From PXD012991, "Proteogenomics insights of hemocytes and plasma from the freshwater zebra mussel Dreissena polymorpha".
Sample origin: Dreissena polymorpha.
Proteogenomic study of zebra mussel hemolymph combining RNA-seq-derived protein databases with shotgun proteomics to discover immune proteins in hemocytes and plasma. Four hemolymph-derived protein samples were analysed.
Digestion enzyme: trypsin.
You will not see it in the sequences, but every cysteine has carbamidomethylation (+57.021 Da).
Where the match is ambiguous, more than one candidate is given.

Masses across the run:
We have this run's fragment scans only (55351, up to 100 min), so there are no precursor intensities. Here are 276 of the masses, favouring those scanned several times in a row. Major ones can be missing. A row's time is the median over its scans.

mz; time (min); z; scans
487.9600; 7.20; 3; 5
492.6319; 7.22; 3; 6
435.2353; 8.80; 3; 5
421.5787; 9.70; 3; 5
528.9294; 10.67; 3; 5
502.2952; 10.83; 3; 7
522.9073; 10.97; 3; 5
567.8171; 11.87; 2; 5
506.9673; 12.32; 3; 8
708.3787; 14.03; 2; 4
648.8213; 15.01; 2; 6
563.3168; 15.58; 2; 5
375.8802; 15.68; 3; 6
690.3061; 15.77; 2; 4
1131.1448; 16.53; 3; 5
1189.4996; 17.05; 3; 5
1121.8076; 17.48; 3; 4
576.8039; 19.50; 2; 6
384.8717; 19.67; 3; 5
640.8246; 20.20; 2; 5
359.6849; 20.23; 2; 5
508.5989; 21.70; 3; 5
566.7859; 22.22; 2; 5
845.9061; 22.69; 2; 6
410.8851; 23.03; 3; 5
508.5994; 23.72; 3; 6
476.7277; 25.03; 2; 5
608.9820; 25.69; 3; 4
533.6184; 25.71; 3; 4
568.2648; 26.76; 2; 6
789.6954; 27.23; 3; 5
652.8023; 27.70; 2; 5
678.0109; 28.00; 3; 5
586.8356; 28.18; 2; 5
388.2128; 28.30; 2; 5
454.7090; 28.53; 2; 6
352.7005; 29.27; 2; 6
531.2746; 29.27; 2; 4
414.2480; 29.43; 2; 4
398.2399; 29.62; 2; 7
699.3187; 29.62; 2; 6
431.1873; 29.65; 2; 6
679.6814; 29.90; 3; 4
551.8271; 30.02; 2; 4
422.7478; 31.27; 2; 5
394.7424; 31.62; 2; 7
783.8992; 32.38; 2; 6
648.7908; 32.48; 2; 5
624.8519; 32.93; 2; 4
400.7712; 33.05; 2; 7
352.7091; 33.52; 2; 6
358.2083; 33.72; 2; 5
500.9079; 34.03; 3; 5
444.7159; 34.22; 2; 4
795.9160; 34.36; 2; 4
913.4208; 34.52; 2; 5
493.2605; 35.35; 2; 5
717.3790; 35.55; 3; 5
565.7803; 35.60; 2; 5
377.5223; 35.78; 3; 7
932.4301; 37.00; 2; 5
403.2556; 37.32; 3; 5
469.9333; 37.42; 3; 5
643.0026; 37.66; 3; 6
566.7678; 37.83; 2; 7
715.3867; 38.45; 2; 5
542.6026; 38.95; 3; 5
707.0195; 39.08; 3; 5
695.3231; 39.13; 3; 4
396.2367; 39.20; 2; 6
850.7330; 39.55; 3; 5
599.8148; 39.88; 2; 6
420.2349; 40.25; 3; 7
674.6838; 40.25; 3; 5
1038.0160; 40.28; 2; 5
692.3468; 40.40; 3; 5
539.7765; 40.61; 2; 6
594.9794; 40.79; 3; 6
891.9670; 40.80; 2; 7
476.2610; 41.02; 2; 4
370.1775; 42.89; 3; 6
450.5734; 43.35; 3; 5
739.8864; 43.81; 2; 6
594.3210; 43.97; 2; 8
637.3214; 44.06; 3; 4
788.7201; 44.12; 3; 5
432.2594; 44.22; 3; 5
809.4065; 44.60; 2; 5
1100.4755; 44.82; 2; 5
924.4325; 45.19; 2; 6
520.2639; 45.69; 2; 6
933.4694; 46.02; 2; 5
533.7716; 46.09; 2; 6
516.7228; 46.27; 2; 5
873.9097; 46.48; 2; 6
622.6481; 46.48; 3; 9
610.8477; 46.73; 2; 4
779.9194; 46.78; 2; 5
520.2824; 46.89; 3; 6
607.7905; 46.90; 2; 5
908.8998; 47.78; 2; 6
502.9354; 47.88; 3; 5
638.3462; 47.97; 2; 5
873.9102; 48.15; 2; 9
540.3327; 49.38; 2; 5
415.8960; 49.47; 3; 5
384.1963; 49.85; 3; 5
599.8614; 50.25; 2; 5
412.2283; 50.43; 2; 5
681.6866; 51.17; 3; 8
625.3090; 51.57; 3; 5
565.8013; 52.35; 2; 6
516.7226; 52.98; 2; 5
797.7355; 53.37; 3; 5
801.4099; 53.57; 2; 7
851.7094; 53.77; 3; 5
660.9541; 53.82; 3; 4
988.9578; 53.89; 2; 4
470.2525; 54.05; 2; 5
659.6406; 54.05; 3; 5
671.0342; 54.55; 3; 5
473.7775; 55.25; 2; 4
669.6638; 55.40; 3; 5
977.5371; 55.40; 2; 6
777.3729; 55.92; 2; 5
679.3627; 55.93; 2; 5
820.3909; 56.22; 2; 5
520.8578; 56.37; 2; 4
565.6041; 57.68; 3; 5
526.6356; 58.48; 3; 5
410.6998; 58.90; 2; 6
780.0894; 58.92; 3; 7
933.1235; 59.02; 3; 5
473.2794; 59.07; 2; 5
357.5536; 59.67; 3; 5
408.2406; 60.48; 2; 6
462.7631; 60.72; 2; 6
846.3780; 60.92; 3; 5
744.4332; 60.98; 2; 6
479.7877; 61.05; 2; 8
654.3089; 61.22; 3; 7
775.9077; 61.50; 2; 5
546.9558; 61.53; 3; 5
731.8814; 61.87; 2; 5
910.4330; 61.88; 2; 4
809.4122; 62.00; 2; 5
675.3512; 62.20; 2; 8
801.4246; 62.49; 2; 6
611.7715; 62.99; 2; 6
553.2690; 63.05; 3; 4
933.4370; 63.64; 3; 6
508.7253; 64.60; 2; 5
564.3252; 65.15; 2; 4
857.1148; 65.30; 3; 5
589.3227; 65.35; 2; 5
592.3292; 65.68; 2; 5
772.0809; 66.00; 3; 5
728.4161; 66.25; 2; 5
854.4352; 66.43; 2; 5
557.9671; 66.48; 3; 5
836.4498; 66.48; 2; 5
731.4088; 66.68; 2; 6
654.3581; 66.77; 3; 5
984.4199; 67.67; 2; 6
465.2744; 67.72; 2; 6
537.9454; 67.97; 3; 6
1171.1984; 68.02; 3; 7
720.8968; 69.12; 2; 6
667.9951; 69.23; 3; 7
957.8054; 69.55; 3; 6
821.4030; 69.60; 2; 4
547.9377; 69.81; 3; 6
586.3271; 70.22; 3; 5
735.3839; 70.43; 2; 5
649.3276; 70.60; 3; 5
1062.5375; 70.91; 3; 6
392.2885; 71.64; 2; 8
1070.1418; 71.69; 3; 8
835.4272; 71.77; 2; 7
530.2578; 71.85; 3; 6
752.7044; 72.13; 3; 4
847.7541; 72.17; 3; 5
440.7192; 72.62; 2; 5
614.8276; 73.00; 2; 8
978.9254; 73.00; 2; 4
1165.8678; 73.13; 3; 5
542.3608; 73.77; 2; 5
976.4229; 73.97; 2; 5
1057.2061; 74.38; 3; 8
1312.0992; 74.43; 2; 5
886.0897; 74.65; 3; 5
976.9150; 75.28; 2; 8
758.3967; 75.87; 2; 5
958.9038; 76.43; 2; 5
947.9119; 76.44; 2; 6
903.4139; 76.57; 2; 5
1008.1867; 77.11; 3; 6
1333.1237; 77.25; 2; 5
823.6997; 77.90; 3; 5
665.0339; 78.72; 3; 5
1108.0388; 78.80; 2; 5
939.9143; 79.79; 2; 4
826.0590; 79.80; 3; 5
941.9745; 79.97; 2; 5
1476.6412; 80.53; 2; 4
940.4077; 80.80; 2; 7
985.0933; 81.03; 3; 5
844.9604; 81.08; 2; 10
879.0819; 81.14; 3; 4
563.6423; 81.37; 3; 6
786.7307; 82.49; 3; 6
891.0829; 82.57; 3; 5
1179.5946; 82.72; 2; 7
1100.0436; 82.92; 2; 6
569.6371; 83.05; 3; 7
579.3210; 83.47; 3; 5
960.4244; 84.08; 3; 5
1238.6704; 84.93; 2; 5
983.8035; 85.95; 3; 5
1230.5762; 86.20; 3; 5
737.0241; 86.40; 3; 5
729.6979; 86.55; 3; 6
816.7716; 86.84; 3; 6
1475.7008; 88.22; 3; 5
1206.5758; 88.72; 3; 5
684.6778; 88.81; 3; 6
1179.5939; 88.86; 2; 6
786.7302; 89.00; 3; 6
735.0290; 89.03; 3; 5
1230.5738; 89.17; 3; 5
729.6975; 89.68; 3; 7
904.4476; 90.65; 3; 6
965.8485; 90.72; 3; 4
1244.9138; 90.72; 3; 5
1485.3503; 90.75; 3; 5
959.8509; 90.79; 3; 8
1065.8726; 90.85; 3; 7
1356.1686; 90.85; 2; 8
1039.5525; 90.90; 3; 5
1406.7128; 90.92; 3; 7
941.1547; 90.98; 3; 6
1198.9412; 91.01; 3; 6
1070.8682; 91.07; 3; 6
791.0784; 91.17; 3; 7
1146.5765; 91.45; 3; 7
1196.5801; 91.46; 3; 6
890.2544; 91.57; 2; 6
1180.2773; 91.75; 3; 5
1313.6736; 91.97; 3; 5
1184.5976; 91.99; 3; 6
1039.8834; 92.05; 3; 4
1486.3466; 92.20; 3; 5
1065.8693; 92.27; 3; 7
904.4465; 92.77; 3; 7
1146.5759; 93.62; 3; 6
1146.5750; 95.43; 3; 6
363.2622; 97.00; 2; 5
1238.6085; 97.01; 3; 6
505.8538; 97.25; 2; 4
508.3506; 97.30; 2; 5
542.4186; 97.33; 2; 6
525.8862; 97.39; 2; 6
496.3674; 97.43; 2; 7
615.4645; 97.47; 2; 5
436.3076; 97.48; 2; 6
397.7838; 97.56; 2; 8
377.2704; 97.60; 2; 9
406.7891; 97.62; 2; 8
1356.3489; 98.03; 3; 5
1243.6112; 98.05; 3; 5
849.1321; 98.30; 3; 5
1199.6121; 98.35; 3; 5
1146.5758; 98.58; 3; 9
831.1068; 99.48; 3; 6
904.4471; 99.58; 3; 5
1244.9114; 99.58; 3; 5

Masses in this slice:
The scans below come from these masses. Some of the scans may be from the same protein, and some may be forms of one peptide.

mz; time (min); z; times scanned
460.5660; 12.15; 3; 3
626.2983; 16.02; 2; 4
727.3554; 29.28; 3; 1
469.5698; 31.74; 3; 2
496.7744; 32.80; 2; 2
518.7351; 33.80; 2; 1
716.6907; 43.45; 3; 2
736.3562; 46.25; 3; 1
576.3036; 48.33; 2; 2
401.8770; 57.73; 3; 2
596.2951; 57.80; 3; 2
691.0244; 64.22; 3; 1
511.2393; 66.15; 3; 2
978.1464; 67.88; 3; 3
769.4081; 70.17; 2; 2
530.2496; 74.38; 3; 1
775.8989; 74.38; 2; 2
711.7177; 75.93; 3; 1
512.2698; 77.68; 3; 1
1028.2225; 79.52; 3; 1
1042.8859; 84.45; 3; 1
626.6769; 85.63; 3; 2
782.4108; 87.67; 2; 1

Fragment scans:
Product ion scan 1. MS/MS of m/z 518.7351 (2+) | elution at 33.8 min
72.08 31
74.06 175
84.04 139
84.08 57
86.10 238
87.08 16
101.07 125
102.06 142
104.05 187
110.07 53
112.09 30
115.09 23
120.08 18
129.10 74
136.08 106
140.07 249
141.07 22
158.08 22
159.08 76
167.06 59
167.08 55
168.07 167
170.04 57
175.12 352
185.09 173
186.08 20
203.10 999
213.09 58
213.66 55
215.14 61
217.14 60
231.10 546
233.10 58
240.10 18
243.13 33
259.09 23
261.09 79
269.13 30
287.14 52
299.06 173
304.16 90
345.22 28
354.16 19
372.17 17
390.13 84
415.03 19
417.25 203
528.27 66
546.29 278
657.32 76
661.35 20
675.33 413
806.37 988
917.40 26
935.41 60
Matches:
* TEMEELER 99%
Protein: Myosin motor domain-containing protein (DPMN_026642, A0A9D4RDQ0)
Peak labels:
- 74.06: a1
- 84.04: Imm-E-H2O
- 86.10: Imm-L/I
- 102.06: Imm-E
- 104.05: Imm-M
- 112.09: Imm-R-NH3
- 175.12: y1
- 203.10: a2
- 213.09: b2-H2O
- 215.14: int. EL-CO
- 231.10: b2
- 233.10: int. EM-CO
- 243.13: int. EL
- 259.09: int. EE
- 261.09: int. EM
- 287.14: y2-NH3
- 304.16: y2
- 390.13: int. EME
- 417.25: y3
- 546.29: y4
- 657.32: y5-H2O
- 675.33: y5
- 806.37: y6
- 917.40: y7-H2O
- 935.41: y7

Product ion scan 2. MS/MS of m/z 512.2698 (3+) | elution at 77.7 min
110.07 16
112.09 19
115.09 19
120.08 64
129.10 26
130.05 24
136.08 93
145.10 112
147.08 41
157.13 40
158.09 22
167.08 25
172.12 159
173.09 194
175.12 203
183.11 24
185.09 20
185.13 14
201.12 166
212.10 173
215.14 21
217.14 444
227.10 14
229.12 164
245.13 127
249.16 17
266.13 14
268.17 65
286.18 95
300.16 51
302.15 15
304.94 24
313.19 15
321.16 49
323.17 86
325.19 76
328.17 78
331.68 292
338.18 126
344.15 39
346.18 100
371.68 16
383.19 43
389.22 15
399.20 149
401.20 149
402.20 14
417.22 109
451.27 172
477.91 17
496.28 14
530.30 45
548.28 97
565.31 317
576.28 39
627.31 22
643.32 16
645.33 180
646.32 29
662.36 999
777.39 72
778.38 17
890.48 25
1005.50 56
Matches:
* MITALDLDPNLYR 99%
Protein: Myosin motor domain-containing protein (DPMN_026642, A0A9D4RDQ0)
Peak labels:
- 112.09: Imm-R-NH3
- 136.08: Imm-Y
- 145.10: int. TA-CO
- 157.13: int. AL-CO
- 158.09: y1-NH3
- 173.09: int. TA
- 175.12: y1
- 185.13: int. AL
- 201.12: int. LD-CO
- 212.10: int. PN
- 215.14: int. IT
- 217.14: a2
- 229.12: int. LD
- 245.13: b2
- 268.17: int. ITA-H2O
- 286.18: int. ITA
- 300.16: int. ALD
- 321.16: y2-NH3
- 323.17: y5-NH3 2+
- 325.19: int. PNL
- 328.17: b3-H2O
- 331.68: y5 2+
- 338.18: y2
- 344.15: int. DLD
- 346.18: b3
- 389.22: a4
- 399.20: b4-H2O
- 401.20: int. TALD
- 417.22: b4
- 451.27: y3
- 530.30: b5
- 548.28: y4-NH3
- 565.31: y4
- 627.31: b6-H2O
- 645.33: b6
- 662.36: y5
- 777.39: y6
- 890.48: y7
- 1005.50: y8

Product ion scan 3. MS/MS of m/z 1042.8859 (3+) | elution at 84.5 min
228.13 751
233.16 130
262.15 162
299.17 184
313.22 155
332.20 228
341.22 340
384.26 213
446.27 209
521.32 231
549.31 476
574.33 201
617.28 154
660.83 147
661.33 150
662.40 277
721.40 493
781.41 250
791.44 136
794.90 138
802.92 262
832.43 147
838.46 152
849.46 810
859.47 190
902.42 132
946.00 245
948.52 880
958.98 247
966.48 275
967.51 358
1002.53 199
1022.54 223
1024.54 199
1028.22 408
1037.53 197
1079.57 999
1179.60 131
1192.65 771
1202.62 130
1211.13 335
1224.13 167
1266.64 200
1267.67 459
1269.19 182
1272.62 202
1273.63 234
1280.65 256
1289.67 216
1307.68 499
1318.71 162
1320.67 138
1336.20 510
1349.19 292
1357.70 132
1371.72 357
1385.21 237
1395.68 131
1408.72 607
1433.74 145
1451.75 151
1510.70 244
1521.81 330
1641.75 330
Matches: no peptide assigned

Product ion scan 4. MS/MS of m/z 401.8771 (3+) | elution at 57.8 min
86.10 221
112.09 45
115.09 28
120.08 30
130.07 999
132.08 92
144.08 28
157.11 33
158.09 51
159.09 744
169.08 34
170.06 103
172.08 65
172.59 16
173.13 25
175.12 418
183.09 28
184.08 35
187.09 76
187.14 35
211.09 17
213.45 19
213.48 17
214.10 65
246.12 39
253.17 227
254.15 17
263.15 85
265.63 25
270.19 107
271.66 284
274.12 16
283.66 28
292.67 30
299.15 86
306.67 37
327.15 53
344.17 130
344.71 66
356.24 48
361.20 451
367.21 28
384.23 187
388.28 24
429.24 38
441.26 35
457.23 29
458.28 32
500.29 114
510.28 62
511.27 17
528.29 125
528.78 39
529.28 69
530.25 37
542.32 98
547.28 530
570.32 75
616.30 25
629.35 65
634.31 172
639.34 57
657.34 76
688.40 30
Matches:
* LRNWSWWR 99%
Protein: Myosin motor domain-containing protein (DPMN_026642, A0A9D4RDQ0)
Peak labels:
- 86.10: Imm-L/I
- 112.09: Imm-R-NH3
- 157.11: y1-H2O
- 158.09: y1-NH3
- 159.09: Imm-W
- 172.59: y2-NH3 2+
- 175.12: y1
- 246.12: int. WS-CO
- 253.17: b2-NH3
- 265.63: y3-NH3 2+
- 270.19: b2
- 274.12: int. WS
- 344.17: y2-NH3
- 356.24: a3
- 361.20: y2
- 367.21: b3-NH3
- 384.23: b3
- 457.23: int. RNW
- 530.25: y3-NH3
- 542.32: a4
- 547.28: y3
- 570.32: b4
- 616.30: y4-H2O
- 629.35: a5
- 634.31: y4
- 639.34: b5-H2O
- 657.34: b5

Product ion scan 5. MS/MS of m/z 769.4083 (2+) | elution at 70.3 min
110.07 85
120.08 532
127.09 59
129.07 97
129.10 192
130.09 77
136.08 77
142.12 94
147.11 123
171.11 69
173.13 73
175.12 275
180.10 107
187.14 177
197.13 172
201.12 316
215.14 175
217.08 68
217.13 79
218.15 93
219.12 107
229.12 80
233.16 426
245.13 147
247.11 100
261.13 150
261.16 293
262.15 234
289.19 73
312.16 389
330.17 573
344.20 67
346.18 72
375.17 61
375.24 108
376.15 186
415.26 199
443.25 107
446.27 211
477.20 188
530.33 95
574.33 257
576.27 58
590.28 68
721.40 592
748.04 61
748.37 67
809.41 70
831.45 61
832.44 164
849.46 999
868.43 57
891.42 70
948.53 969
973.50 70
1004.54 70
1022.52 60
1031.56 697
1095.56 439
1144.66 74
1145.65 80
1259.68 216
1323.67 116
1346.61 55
Matches:
* LTDIM(ox)VQFQALSR 99%
Protein: Myosin motor domain-containing protein (DPMN_026642, A0A9D4RDQ0)
Peak labels:
- 120.08: Imm-F
- 173.13: int. LS-CO
- 175.12: y1
- 187.14: a2
- 197.13: b2-H2O
- 201.12: int. LS
- 215.14: b2
- 217.08: int. TD
- 219.12: int. M(ox)V-CO
- 229.12: int. DI
- 245.13: y2-NH3
- 247.11: int. M(ox)V
- 261.13: int. IM(ox)
- 262.15: y2
- 312.16: b3-H2O
- 330.17: b3
- 375.17: int. M(ox)VQ
- 375.24: y3
- 376.15: int. DIM(ox)
- 415.26: a4
- 443.25: b4
- 446.27: y4
- 477.20: int. TDIM(ox)
- 574.33: y5
- 590.28: b5
- 721.40: y6
- 831.45: y7-H2O
- 832.44: y7-NH3
- 849.46: y7
- 948.53: y8
- 1031.56: y9-CH4SO
- 1095.56: y9
- 1259.68: y11-CH4SO
- 1323.67: y11

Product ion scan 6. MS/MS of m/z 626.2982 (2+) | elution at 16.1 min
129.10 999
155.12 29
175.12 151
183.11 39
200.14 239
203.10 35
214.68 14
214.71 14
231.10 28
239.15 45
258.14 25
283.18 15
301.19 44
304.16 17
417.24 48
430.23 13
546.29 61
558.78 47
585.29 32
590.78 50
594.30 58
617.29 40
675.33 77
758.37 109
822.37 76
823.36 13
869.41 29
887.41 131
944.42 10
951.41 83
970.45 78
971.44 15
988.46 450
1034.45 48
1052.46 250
Compared with scan 1, the neutral mass is about 215.13 Da heavier. Shared peaks include scan 1's y1, y2, y3, y4 and y5.
Matches:
* AKTEM(ox)EELER 99%
Protein: Myosin motor domain-containing protein (DPMN_026642, A0A9D4RDQ0)
Peak labels:
- 175.12: y1
- 183.11: b2-NH3
- 200.14: b2
- 283.18: b3-H2O
- 301.19: b3
- 304.16: y2
- 417.24: y3
- 430.23: b4
- 546.29: y4
- 558.78: y9-CH4SO 2+
- 590.78: y9 2+
- 594.30: parent-CH4SO 2+
- 617.29: parent-H2O 2+
- 675.33: y5
- 758.37: y6-CH4SO
- 822.37: y6
- 887.41: y7-CH4SO
- 951.41: y7
- 988.46: y8-CH4SO
- 1034.45: y8-H2O
- 1052.46: y8

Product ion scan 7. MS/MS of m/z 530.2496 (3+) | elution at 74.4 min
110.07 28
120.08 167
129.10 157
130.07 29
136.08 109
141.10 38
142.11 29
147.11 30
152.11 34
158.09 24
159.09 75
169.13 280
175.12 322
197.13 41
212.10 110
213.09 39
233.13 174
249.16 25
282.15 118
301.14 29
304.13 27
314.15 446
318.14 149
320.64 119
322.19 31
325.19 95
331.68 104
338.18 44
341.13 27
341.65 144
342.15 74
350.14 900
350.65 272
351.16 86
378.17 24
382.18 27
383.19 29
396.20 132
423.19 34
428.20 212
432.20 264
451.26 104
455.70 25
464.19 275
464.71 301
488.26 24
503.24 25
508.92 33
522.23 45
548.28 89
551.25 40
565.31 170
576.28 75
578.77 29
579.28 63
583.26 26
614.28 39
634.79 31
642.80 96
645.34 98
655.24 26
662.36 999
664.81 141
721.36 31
Against scan 2, the neutral mass is about 53.94 Da heavier. Shared peaks include that scan's y1, y2, y3, y4, y5 and y5 2+.
Matches:
* M(ox)ITALDLDPNLYR and a calcium ion in place of two protons (+37.947 Da), position not fixed by the fragments 90%
Protein: Myosin motor domain-containing protein (DPMN_026642, A0A9D4RDQ0)
Peak labels:
- 136.08: Imm-Y
- 158.09: y1-NH3
- 175.12: y1
- 197.13: b2-CH4SO
- 233.13: a2
- 325.19: int. PNL
- 331.68: y5 2+
- 338.18: y2
- 451.26: y3
- 455.70: y7-H2O 2+
- 464.71: y7 2+
- 508.92: parent-CH4SO 3+
- 522.23: y8 2+
- 548.28: y4-NH3
- 565.31: y4
- 578.77: y9 2+
- 614.28: y10 2+
- 645.34: y5-NH3
- 662.36: y5
- 664.81: y11 2+
- 721.36: y12 2+

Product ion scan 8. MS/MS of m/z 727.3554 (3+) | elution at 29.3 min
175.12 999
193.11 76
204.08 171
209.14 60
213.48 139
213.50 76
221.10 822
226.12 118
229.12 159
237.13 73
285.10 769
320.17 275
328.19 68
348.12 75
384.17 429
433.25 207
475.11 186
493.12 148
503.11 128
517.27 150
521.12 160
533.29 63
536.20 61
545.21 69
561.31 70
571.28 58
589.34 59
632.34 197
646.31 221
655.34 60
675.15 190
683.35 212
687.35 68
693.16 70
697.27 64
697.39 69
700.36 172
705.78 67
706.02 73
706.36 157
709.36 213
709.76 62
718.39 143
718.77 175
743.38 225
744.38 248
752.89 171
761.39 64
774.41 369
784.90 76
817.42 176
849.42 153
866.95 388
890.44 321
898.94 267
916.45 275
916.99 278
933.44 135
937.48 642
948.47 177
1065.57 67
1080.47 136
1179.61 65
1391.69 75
Matches:
* M(ox)HVVEIEM(ox)NKYKENLDR 99%
Protein: Myosin motor domain-containing protein (DPMN_026642, A0A9D4RDQ0)
Peak labels:
- 175.12: y1
- 221.10: b2-CH4SO
- 285.10: b2
- 320.17: b3-CH4SO
- 328.19: int. VVE
- 384.17: b3
- 517.27: y4
- 533.29: y8 2+
- 646.31: y5
- 706.02: parent-CH4SO 3+
- 706.36: parent-CH4SO 3+ 13C
- 752.89: y12-CH4SO 2+
- 774.41: y6
- 784.90: y12 2+
- 817.42: y13-CH4SO 2+
- 849.42: y13 2+
- 866.95: y14-CH4SO 2+
- 890.44: y14-NH3 2+
- 898.94: y14 2+
- 937.48: y7
- 948.47: y15 2+
- 1065.57: y8
- 1179.61: y9
- 1391.69: y11-CH4SO

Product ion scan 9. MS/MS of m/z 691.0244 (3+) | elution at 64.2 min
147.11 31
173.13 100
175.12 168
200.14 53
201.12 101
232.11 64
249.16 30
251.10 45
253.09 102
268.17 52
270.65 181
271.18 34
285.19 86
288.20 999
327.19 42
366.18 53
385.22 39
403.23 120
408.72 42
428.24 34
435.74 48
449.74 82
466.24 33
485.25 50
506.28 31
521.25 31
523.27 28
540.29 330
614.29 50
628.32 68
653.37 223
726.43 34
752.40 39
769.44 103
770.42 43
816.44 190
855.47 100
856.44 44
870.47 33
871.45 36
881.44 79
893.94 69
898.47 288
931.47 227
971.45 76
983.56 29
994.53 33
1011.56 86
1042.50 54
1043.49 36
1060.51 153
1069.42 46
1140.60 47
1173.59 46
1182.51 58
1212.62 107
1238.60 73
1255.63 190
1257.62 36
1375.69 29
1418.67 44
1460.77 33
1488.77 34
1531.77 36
Matches:
* LK(carb)VRNDELEDYLHDIR 60%
* (carb)-LKVRNDELEDYLHDIR 25%
Protein: Myosin motor domain-containing protein (DPMN_026642, A0A9D4RDQ0)
Peak labels, assuming the first:
- 175.12: y1
- 253.09: int. HD
- 268.17: b2-NH3
- 270.65: y4 2+
- 271.18: y2-NH3
- 285.19: b2
- 288.20: y2
- 327.19: y5 2+
- 366.18: int. LHD
- 385.22: b6 2+
- 403.23: y3
- 408.72: y6 2+
- 449.74: b7 2+
- 466.24: y7 2+
- 485.25: int. VRND
- 506.28: b8 2+
- 523.27: y4-NH3
- 540.29: y4
- 628.32: b10 2+
- 653.37: y5
- 752.40: b6-NH3
- 769.44: b6
- 816.44: y6
- 870.47: a7
- 881.44: b7-NH3
- 893.94: y14 2+
- 898.47: b7
- 931.47: y7
- 983.56: a8
- 994.53: b8-NH3
- 1011.56: b8
- 1042.50: y8-H2O
- 1043.49: y8-NH3
- 1060.51: y8
- 1140.60: b9
- 1173.59: y9
- 1238.60: b10-NH3
- 1255.63: b10
- 1531.77: b12

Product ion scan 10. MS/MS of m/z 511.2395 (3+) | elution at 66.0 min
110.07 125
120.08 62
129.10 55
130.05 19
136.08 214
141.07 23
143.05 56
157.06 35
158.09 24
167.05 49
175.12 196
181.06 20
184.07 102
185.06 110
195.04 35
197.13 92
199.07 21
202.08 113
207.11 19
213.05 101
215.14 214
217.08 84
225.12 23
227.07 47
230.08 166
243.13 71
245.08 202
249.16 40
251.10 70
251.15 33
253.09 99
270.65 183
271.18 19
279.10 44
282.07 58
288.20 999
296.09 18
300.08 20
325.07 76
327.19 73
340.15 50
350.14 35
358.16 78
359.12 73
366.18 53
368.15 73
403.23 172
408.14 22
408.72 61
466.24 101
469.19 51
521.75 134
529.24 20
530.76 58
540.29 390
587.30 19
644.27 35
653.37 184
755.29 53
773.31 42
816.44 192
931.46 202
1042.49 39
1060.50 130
Matches:
* NDELEDYLHDIR 99%
Protein: Myosin motor domain-containing protein (DPMN_026642, A0A9D4RDQ0)
Peak labels:
- 110.07: Imm-H
- 136.08: Imm-Y
- 158.09: y1-NH3
- 175.12: y1
- 202.08: a2
- 213.05: b2-NH3
- 215.14: int. EL-CO
- 217.08: int. DE-CO
- 225.12: int. EL-H2O
- 227.07: int. DE-H2O
- 230.08: b2
- 243.13: int. EL
- 245.08: int. DE
- 251.10: int. DY-CO
- 251.15: int. LH
- 253.09: int. HD
- 270.65: y4 2+
- 271.18: y2-NH3
- 279.10: int. DY
- 288.20: y2
- 327.19: y5 2+
- 340.15: int. DEL-H2O
- 358.16: int. DEL
- 359.12: b3
- 366.18: int. LHD
- 403.23: y3
- 408.14: int. EDY
- 408.72: y6 2+
- 466.24: y7 2+
- 521.75: y8-H2O 2+
- 529.24: int. DYLH
- 530.76: y8 2+
- 540.29: y4
- 587.30: y9 2+
- 653.37: y5
- 816.44: y6
- 931.46: y7
- 1042.49: y8-H2O
- 1060.50: y8

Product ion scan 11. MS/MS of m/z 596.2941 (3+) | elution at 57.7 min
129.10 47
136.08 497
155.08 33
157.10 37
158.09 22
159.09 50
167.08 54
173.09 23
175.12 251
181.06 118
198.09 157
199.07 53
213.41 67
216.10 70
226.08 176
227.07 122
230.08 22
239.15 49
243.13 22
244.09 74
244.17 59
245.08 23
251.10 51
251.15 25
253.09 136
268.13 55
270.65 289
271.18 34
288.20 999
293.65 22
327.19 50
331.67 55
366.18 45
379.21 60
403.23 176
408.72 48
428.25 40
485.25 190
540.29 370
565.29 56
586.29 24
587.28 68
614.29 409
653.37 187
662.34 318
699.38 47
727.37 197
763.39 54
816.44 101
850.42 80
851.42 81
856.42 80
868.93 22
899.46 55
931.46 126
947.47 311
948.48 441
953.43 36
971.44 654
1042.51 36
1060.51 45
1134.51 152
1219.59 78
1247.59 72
Relative to scan 10, the neutral mass is about 255.16 Da heavier. The peaks in common include that scan's y4, y4 2+, y5, y5 2+, y6, y6 2+, y7 and y8. Moved by the same mass: scan 10's b2 to 485.25 (b4 here), b3 to 614.29 (b5 here).
Matches:
* VRNDELEDYLHDIR 99%
Protein: Myosin motor domain-containing protein (DPMN_026642, A0A9D4RDQ0)
Peak labels:
- 136.08: Imm-Y
- 158.09: y1-NH3
- 175.12: y1
- 227.07: int. DE-H2O
- 230.08: int. ND
- 239.15: b2-NH3
- 243.13: int. EL
- 245.08: int. DE
- 251.15: int. LH
- 253.09: int. HD
- 270.65: y4 2+
- 271.18: y2-NH3
- 288.20: y2
- 327.19: y5 2+
- 366.18: int. LHD
- 403.23: y3
- 408.72: y6 2+
- 485.25: b4
- 540.29: y4
- 586.29: a5
- 614.29: b5
- 653.37: y5
- 699.38: a6
- 727.37: b6
- 816.44: y6
- 856.42: b7
- 931.46: y7
- 953.43: b8-H2O
- 971.44: b8
- 1060.51: y8
- 1134.51: b9
- 1219.59: a10
- 1247.59: b10

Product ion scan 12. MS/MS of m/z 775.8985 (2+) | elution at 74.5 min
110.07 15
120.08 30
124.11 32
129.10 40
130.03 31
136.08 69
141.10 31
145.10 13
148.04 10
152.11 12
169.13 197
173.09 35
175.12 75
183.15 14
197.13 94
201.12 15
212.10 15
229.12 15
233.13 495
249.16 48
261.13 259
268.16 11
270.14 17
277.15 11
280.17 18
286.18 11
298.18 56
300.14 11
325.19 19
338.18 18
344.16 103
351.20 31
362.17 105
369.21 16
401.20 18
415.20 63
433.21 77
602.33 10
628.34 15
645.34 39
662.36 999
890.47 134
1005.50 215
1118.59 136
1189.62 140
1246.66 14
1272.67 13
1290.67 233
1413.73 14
Relative to scan 2, this peptide measures about 15.99 Da heavier. The peaks in common include scan 2's y1, y2, y5, y7 and y8. Shifted by that mass: that scan's b2 to 261.13, b3 to 362.17, b4 to 433.21.
Matches:
* M(ox)ITALDLDPNLYR 99%
Protein: Myosin motor domain-containing protein (DPMN_026642, A0A9D4RDQ0)
Peak labels:
- 136.08: Imm-Y
- 145.10: int. TA-CO
- 173.09: int. TA
- 175.12: y1
- 197.13: b2-CH4SO
- 201.12: int. LD-CO
- 212.10: int. PN
- 229.12: int. LD
- 233.13: a2
- 249.16: int. LY-CO
- 261.13: b2
- 268.16: int. ITA-H2O
- 277.15: int. LY
- 286.18: int. ITA
- 298.18: b3-CH4SO
- 325.19: int. PNL
- 338.18: y2
- 344.16: b3-H2O
- 362.17: b3
- 369.21: b4-CH4SO
- 401.20: int. TALD
- 415.20: b4-H2O
- 433.21: b4
- 645.34: y5-NH3
- 662.36: y5
- 890.47: y7
- 1005.50: y8
- 1118.59: y9
- 1189.62: y10
- 1272.67: y11-H2O
- 1290.67: y11

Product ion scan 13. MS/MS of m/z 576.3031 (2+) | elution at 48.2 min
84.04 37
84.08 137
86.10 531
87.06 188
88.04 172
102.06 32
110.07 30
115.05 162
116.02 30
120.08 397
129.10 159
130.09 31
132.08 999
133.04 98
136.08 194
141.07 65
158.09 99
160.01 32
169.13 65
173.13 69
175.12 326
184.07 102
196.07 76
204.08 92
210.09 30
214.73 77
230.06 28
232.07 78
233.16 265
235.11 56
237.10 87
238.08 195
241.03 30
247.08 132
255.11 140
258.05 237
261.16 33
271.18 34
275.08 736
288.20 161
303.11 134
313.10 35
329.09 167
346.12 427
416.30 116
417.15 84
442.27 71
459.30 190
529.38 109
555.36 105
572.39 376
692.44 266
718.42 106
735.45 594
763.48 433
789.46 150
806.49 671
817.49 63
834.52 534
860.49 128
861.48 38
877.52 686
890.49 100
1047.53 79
Matches:
* NCAAYLK(carb)LR 90%
Protein: Myosin motor domain-containing protein (DPMN_026642, A0A9D4RDQ0)
Peak labels:
- 86.10: Imm-L/I
- 87.06: a1
- 133.04: Imm-C(cam)
- 136.08: Imm-Y
- 158.09: y1-NH3
- 175.12: y1
- 204.08: int. CA-CO
- 232.07: int. CA
- 235.11: int. AY
- 247.08: a2
- 258.05: b2-NH3
- 271.18: y2-NH3
- 275.08: b2
- 288.20: y2
- 303.11: int. CAA
- 329.09: b3-NH3
- 346.12: b3
- 417.15: b4
- 442.27: y3-NH3
- 459.30: y3
- 555.36: y4-NH3
- 572.39: y4
- 718.42: y5-NH3
- 735.45: y5
- 789.46: y6-NH3
- 806.49: y6
- 860.49: y7-NH3
- 877.52: y7

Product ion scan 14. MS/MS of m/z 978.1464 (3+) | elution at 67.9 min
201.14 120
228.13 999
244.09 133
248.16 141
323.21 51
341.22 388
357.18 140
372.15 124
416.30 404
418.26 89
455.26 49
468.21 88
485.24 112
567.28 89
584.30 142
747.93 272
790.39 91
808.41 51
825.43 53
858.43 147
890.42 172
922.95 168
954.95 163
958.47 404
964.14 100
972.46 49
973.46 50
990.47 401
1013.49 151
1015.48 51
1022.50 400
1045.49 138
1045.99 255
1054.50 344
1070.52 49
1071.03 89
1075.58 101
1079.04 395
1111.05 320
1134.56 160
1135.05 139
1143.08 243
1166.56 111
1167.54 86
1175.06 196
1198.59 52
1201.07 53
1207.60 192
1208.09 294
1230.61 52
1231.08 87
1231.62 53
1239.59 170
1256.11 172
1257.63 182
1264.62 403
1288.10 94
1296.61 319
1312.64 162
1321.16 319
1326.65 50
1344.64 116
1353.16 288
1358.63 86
Matches:
* NILNEQLQAEAEM(ox)VEEARETSDRLK 99%
Protein: Myosin motor domain-containing protein (DPMN_026642, A0A9D4RDQ0)
Peak labels:
- 228.13: b2
- 244.09: int. NE
- 323.21: b3-H2O
- 341.22: b3
- 357.18: int. LNE
- 372.15: int. NEQ
- 416.30: y3
- 455.26: b4
- 485.24: int. LNEQ
- 567.28: b5-NH3
- 584.30: b5
- 790.39: y13 2+
- 808.41: b7-NH3
- 825.43: b7
- 858.43: y15-CH4SO 2+
- 890.42: y15 2+
- 922.95: y16-CH4SO 2+
- 954.95: y16 2+
- 958.47: y17-CH4SO 2+
- 972.46: parent-NH3 3+
- 990.47: y17 2+
- 1022.50: y18-CH4SO 2+
- 1045.49: y18-H2O 2+
- 1045.99: y18-NH3 2+
- 1054.50: y18 2+
- 1075.58: y9
- 1079.04: y19-CH4SO 2+
- 1111.05: y19 2+
- 1166.56: y20-NH3 2+
- 1175.06: y20 2+
- 1207.60: b11-NH3
- 1231.08: y21-NH3 2+
- 1239.59: y21 2+
- 1264.62: y22-CH4SO 2+
- 1288.10: y22-NH3 2+
- 1296.61: y22 2+
- 1321.16: y23-CH4SO 2+
- 1344.64: y23-NH3 2+
- 1353.16: y23 2+

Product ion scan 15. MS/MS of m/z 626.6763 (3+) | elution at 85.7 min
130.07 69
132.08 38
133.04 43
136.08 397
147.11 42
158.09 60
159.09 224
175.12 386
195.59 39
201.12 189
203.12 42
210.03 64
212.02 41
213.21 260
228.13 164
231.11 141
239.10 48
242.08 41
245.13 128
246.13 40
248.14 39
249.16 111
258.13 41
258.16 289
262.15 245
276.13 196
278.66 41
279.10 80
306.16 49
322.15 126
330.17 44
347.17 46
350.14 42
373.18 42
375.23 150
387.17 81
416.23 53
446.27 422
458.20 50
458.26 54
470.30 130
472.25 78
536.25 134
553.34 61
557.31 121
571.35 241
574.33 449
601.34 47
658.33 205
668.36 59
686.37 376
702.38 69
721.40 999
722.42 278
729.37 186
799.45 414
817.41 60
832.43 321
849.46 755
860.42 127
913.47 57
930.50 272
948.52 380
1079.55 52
Relative to scan 5, this peptide measures about 340.21 Da heavier. Shared peaks include scan 5's y1, y2, y3, y4, y5, y6, y7 and y8. Moved by the same mass: scan 5's b5 to 930.50 (b8 here).
Matches:
* DLKLTDIMVQFQALSR 99%
Protein: Myosin motor domain-containing protein (DPMN_026642, A0A9D4RDQ0)
Peak labels:
- 158.09: y1-NH3
- 175.12: y1
- 201.12: a2
- 203.12: int. MV-CO
- 228.13: int. VQ
- 231.11: int. MV
- 245.13: y2-NH3
- 248.14: int. QF-CO
- 262.15: y2
- 276.13: int. QF
- 278.66: y5-H2O 2+
- 330.17: int. LTD
- 347.17: int. FQA
- 375.23: y3
- 416.23: y7-H2O 2+
- 446.27: y4
- 458.26: int. KLTD
- 470.30: b4
- 553.34: b5-H2O
- 557.31: y5-NH3
- 571.35: b5
- 574.33: y5
- 668.36: b6-H2O
- 686.37: b6
- 721.40: y6
- 799.45: b7
- 832.43: y7-NH3
- 849.46: y7
- 913.47: b8-NH3
- 930.50: b8
- 948.52: y8

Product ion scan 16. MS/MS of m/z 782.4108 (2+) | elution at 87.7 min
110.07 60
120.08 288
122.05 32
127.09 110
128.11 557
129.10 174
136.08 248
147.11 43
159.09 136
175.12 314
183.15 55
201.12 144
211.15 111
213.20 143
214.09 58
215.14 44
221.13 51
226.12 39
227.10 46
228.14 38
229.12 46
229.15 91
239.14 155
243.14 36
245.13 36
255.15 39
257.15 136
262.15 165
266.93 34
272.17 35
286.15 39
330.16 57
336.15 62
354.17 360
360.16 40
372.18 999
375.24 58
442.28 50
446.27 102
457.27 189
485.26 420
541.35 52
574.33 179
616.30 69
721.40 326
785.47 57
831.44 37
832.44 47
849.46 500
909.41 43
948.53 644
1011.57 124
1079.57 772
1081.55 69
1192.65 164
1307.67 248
Relative to scan 5, the neutral mass is about 26.00 Da heavier. The peaks in common include that scan's y1, y2, y3, y4, y5, y6, y7 and y8. Shifted by that mass: scan 5's b5 to 616.30.
Matches:
* (ac)-LTDIMVQFQALSR 85%
Protein: Myosin motor domain-containing protein (DPMN_026642, A0A9D4RDQ0)
Peak labels:
- 120.08: Imm-F
- 128.11: a1
- 175.12: y1
- 201.12: int. LS
- 228.14: int. VQ
- 229.12: int. DI
- 229.15: a2
- 239.14: b2-H2O
- 257.15: b2
- 262.15: y2
- 330.16: int. TDI
- 354.17: b3-H2O
- 360.16: int. DIM
- 372.18: b3
- 375.24: y3
- 446.27: y4
- 457.27: a4
- 485.26: b4
- 574.33: y5
- 616.30: b5
- 721.40: y6
- 849.46: y7
- 948.53: y8
- 1079.57: y9
- 1192.65: y10
- 1307.67: y11

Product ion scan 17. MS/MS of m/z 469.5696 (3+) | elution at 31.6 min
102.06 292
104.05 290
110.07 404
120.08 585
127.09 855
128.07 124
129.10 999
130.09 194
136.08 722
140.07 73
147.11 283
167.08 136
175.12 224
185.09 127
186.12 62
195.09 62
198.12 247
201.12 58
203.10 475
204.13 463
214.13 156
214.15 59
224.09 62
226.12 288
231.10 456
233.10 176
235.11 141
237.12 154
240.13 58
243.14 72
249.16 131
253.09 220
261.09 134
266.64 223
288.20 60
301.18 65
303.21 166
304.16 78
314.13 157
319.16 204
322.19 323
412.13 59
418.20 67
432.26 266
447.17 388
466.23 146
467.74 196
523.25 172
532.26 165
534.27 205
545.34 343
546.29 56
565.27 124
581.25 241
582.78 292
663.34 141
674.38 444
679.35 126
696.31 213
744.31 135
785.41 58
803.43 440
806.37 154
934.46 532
Matches:
* AK(carb)TEMEELERK 90%
Protein: Myosin motor domain-containing protein (DPMN_026642, A0A9D4RDQ0)
Peak labels:
- 102.06: Imm-E
- 104.05: Imm-M
- 129.10: y1-H2O
- 130.09: y1-NH3
- 147.11: y1
- 226.12: b2-NH3
- 237.12: b4 2+
- 243.14: b2
- 303.21: y2
- 432.26: y3
- 467.74: y7 2+
- 523.25: y8-H2O 2+
- 532.26: y8 2+
- 545.34: y4
- 582.78: y9 2+
- 674.38: y5
- 785.41: y6-H2O
- 803.43: y6
- 934.46: y7

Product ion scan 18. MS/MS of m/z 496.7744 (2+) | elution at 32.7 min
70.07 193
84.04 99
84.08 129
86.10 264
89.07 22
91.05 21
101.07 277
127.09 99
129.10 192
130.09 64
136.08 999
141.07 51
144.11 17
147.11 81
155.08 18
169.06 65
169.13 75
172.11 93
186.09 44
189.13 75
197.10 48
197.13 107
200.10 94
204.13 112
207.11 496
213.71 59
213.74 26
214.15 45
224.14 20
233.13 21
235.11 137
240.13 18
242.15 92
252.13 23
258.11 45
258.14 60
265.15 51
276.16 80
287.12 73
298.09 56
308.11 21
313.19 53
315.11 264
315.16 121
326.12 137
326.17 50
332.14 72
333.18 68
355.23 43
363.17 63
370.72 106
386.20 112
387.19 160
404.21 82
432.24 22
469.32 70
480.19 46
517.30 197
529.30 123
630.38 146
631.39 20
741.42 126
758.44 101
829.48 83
Matches:
* YAQIIQEK 99%
Protein: Myosin motor domain-containing protein (DPMN_026642, A0A9D4RDQ0)
Peak labels:
- 84.04: Imm-E-H2O
- 84.08: Imm-K-NH3
- 86.10: Imm-L/I
- 101.07: Imm-Q
- 129.10: y1-H2O
- 130.09: y1-NH3
- 136.08: Imm-Y
- 147.11: y1
- 172.11: int. AQ-CO
- 200.10: int. AQ
- 207.11: a2
- 214.15: int. QI-CO
- 235.11: b2
- 242.15: int. QI
- 258.11: int. QE
- 258.14: y2-H2O
- 276.16: y2
- 313.19: int. AQI
- 355.23: int. QII
- 363.17: b3
- 370.72: y6-H2O 2+
- 386.20: y3-H2O
- 387.19: y3-NH3
- 404.21: y3
- 517.30: y4
- 630.38: y5
- 741.42: y6-NH3
- 758.44: y6
- 829.48: y7

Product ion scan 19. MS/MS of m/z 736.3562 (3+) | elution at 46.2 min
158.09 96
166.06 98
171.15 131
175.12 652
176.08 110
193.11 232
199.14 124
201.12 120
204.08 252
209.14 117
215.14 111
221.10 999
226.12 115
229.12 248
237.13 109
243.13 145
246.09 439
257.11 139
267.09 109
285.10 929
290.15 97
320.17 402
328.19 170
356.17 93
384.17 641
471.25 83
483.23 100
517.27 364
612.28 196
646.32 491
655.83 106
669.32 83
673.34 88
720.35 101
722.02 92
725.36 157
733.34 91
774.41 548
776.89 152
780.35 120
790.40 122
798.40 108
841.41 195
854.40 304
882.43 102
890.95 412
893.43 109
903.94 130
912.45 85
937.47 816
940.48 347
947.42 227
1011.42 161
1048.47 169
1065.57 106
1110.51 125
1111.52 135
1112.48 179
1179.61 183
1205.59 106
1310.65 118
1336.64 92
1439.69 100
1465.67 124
Matches: not identified

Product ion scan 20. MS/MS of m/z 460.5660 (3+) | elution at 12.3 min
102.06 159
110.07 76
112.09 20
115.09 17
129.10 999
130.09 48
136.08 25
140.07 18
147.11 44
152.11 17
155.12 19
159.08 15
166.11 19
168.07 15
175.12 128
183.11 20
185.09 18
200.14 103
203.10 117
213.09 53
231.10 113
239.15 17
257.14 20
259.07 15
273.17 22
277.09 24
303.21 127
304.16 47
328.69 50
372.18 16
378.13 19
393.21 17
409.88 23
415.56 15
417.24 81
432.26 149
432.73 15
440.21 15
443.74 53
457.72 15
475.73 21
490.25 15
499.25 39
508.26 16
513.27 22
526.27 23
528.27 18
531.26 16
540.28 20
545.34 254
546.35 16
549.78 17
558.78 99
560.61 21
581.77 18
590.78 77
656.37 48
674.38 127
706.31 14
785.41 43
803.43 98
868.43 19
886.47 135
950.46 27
Against scan 6, this peptide measures about 128.09 Da heavier. Shared peaks include scan 6's b2. Moved by the same mass: scan 6's y1 to 303.21 (y2 here), y2 to 432.26 (y3 here), y3 to 545.34 (y4 here), y4 to 674.38 (y5 here), y5 to 803.43 (y6 here).
Matches:
* AKTEM(ox)EELERK 99%
Protein: Myosin motor domain-containing protein (DPMN_026642, A0A9D4RDQ0)
Peak labels:
- 102.06: Imm-E
- 112.09: Imm-R-NH3
- 129.10: y1-H2O
- 130.09: y1-NH3
- 147.11: y1
- 152.11: y2 2+
- 183.11: b2-NH3
- 200.14: b2
- 273.17: y4 2+
- 303.21: y2
- 328.69: y5-H2O 2+
- 378.13: int. TEM(ox)
- 393.21: y6-H2O 2+
- 432.26: y3
- 443.74: y7-CH4SO 2+
- 475.73: y7 2+
- 513.27: b5-CH4SO
- 545.34: y4
- 558.78: y9-CH4SO 2+
- 581.77: y9-H2O 2+
- 590.78: y9 2+
- 656.37: y5-H2O
- 674.38: y5
- 706.31: b6
- 785.41: y6-H2O
- 803.43: y6
- 950.46: y7

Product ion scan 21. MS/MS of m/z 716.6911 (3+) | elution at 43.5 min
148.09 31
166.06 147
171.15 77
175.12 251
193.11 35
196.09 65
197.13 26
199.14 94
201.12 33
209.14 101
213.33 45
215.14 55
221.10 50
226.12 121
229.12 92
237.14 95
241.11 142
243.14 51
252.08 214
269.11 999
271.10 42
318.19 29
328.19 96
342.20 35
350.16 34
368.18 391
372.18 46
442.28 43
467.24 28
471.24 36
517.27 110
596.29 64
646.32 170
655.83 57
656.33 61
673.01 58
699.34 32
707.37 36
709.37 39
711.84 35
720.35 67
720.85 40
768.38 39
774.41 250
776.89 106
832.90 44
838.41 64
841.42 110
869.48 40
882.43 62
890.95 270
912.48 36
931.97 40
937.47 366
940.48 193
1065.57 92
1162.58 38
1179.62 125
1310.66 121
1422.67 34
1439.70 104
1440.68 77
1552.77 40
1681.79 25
Against scan 8, the neutral mass is about 31.99 Da lighter. Shared peaks include scan 8's y1, y4, y5, y6, y7, y8 and y9.
Matches:
* MHVVEIEMNKYKENLDR 99%
Protein: Myosin motor domain-containing protein (DPMN_026642, A0A9D4RDQ0)
Peak labels:
- 171.15: int. VV-CO
- 175.12: y1
- 199.14: int. VV
- 201.12: int. VE-CO
- 209.14: int. HV-CO
- 215.14: int. EI-CO
- 229.12: int. VE
- 237.14: int. HV
- 241.11: a2
- 243.14: int. EI
- 269.11: b2
- 328.19: int. VVE
- 342.20: int. VEI
- 350.16: b3-H2O
- 368.18: b3
- 372.18: int. EIE
- 467.24: b4
- 471.24: int. VEIE
- 517.27: y4
- 596.29: b5
- 646.32: y5
- 655.83: y10 2+
- 656.33: y10 2+ 13C
- 673.01: y16 3+
- 709.37: b6
- 711.84: y11-NH3 2+
- 720.35: y11 2+
- 768.38: y12-NH3 2+
- 774.41: y6
- 776.89: y12 2+
- 832.90: y13-NH3 2+
- 838.41: b7
- 841.42: y13 2+
- 882.43: y14-NH3 2+
- 890.95: y14 2+
- 931.97: y15-NH3 2+
- 937.47: y7
- 940.48: y15 2+
- 1065.57: y8
- 1162.58: y9-NH3
- 1179.62: y9
- 1310.66: y10
- 1422.67: y11-NH3
- 1439.70: y11
- 1552.77: y12

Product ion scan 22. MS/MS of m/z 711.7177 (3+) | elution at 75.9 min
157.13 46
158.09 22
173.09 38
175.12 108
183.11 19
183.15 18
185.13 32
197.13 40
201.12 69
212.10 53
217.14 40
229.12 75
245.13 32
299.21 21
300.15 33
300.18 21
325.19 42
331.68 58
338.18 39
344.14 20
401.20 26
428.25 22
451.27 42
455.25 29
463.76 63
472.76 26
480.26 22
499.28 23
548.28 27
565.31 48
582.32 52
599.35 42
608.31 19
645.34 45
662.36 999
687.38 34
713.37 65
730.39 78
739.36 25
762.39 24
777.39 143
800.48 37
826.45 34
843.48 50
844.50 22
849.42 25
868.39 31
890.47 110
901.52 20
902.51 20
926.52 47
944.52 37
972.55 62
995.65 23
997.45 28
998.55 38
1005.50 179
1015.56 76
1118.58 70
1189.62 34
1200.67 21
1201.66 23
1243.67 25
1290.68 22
Against scan 2, this peptide measures about 598.34 Da heavier. Recurring here: scan 2's y2, y3, y4, y5, y5 2+, y6, y7 and y8. Moved by the same mass: scan 2's b2 to 843.48 (b7 here), b3 to 944.52 (b8 here), b4 to 1015.56 (b9 here), b6 to 1243.67 (b11 here).
Matches:
* KAVEK(carb)MITALDLDPNLYR 90%
Protein: Myosin motor domain-containing protein (DPMN_026642, A0A9D4RDQ0)
Peak labels:
- 157.13: int. AL-CO
- 158.09: y1-NH3
- 173.09: int. TA
- 175.12: y1
- 183.11: b2-NH3
- 185.13: int. AL
- 201.12: int. VE-CO
- 212.10: int. PN
- 217.14: int. MI-CO
- 229.12: int. VE
- 245.13: int. MI
- 299.21: b3
- 300.15: int. AVE
- 300.18: b5 2+
- 325.19: int. PNL
- 331.68: y5 2+
- 338.18: y2
- 344.14: int. DLD
- 401.20: int. TALD
- 428.25: b4
- 451.27: y3
- 463.76: b8-H2O 2+
- 472.76: b8 2+
- 499.28: b9-H2O 2+
- 548.28: y4-NH3
- 565.31: y4
- 582.32: b5-NH3
- 599.35: b5
- 645.34: y5-NH3
- 662.36: y5
- 713.37: b6-NH3
- 730.39: b6
- 777.39: y6
- 826.45: b7-NH3
- 843.48: b7
- 890.47: y7
- 926.52: b8-H2O
- 944.52: b8
- 1005.50: y8
- 1015.56: b9
- 1118.58: y9
- 1189.62: y10
- 1243.67: b11
- 1290.68: y11

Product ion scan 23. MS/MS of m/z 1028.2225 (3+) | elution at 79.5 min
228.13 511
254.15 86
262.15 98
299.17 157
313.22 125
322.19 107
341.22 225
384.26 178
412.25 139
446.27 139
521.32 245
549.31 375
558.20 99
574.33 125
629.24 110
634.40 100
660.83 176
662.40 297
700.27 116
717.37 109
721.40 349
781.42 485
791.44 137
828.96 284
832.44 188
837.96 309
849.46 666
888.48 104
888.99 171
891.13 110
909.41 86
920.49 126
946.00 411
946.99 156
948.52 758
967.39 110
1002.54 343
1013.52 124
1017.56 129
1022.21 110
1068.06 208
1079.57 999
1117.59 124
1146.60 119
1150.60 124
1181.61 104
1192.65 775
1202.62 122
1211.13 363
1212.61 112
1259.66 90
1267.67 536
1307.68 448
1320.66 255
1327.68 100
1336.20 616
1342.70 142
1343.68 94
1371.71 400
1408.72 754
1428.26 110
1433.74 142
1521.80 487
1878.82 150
Relative to scan 15, this peptide measures about 1204.64 Da heavier. The peaks in common include scan 15's y2, y4, y5, y6, y7 and y8.
Matches:
* AGVLAHLEEERDLKLTDIMVQFQALSR 90%
Protein: Myosin motor domain-containing protein (DPMN_026642, A0A9D4RDQ0)
Peak labels:
- 228.13: b3
- 262.15: y2
- 313.22: a4
- 322.19: int. LAH
- 341.22: b4
- 384.26: a5
- 412.25: b5
- 446.27: y4
- 521.32: a6
- 549.31: b6
- 574.33: y5
- 634.40: a7
- 660.83: b12 2+
- 662.40: b7
- 717.37: b13 2+
- 721.40: y6
- 781.42: b14 2+
- 791.44: b8
- 828.96: b15-H2O 2+
- 832.44: y7-NH3
- 837.96: b15 2+
- 849.46: y7
- 888.48: b16 2+
- 920.49: b9
- 946.00: b17 2+
- 948.52: y8
- 1002.54: b18 2+
- 1017.56: y17 2+
- 1022.21: parent-H2O 3+
- 1068.06: b19 2+
- 1079.57: y9
- 1117.59: b20 2+
- 1146.60: y19 2+
- 1192.65: y10
- 1202.62: y20-NH3 2+
- 1211.13: y20 2+
- 1267.67: y21 2+
- 1307.68: y11
- 1320.66: b12
- 1327.68: y22-NH3 2+
- 1336.20: y22 2+
- 1371.71: y23 2+
- 1408.72: y12
- 1428.26: y24 2+
- 1433.74: b13
- 1521.80: y13

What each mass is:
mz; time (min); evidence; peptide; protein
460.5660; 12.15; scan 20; AKTEM(ox)EELERK; Myosin motor domain-containing protein (A0A9D4RDQ0)
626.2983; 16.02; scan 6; AKTEM(ox)EELER; Myosin motor domain-containing protein (A0A9D4RDQ0)
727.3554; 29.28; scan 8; M(ox)HVVEIEM(ox)NKYKENLDR; Myosin motor domain-containing protein (A0A9D4RDQ0)
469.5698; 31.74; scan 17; AK(carb)TEMEELERK; Myosin motor domain-containing protein (A0A9D4RDQ0)
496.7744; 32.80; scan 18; YAQIIQEK; Myosin motor domain-containing protein (A0A9D4RDQ0)
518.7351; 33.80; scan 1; TEMEELER; Myosin motor domain-containing protein (A0A9D4RDQ0)
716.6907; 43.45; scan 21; MHVVEIEMNKYKENLDR; Myosin motor domain-containing protein (A0A9D4RDQ0)
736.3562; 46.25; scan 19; unknown; -
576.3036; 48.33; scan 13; NCAAYLK(carb)LR; Myosin motor domain-containing protein (A0A9D4RDQ0)
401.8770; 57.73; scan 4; LRNWSWWR; Myosin motor domain-containing protein (A0A9D4RDQ0)
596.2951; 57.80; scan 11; VRNDELEDYLHDIR; Myosin motor domain-containing protein (A0A9D4RDQ0)
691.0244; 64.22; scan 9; LK(carb)VRNDELEDYLHDIR (site uncertain); Myosin motor domain-containing protein (A0A9D4RDQ0)
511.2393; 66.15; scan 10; NDELEDYLHDIR; Myosin motor domain-containing protein (A0A9D4RDQ0)
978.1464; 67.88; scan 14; NILNEQLQAEAEM(ox)VEEARETSDRLK; Myosin motor domain-containing protein (A0A9D4RDQ0)
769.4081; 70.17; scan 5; LTDIM(ox)VQFQALSR; Myosin motor domain-containing protein (A0A9D4RDQ0)
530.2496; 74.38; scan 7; M(ox)ITALDLDPNLYR + a calcium ion in place of two protons (+37.947 Da) (site open); Myosin motor domain-containing protein (A0A9D4RDQ0)
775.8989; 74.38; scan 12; M(ox)ITALDLDPNLYR; Myosin motor domain-containing protein (A0A9D4RDQ0)
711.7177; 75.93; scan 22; KAVEK(carb)MITALDLDPNLYR; Myosin motor domain-containing protein (A0A9D4RDQ0)
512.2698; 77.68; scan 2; MITALDLDPNLYR; Myosin motor domain-containing protein (A0A9D4RDQ0)
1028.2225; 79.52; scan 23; AGVLAHLEEERDLKLTDIMVQFQALSR; Myosin motor domain-containing protein (A0A9D4RDQ0)
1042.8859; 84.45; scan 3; unknown; -
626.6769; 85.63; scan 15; DLKLTDIMVQFQALSR; Myosin motor domain-containing protein (A0A9D4RDQ0)
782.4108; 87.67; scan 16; (ac)-LTDIMVQFQALSR; Myosin motor domain-containing protein (A0A9D4RDQ0)

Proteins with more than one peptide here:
- Scans 1, 2, 4, 5, 6, 7, 8, 9, 10, 11, 12, 13, 14, 15, 16, 17, 18, 20, 21, 22 and 23: 16 peptides of Myosin motor domain-containing protein (DPMN_026642, A0A9D4RDQ0). These scans cover residues 638-655, 665-691, 715-729 and 747-821 of its 1856 residues.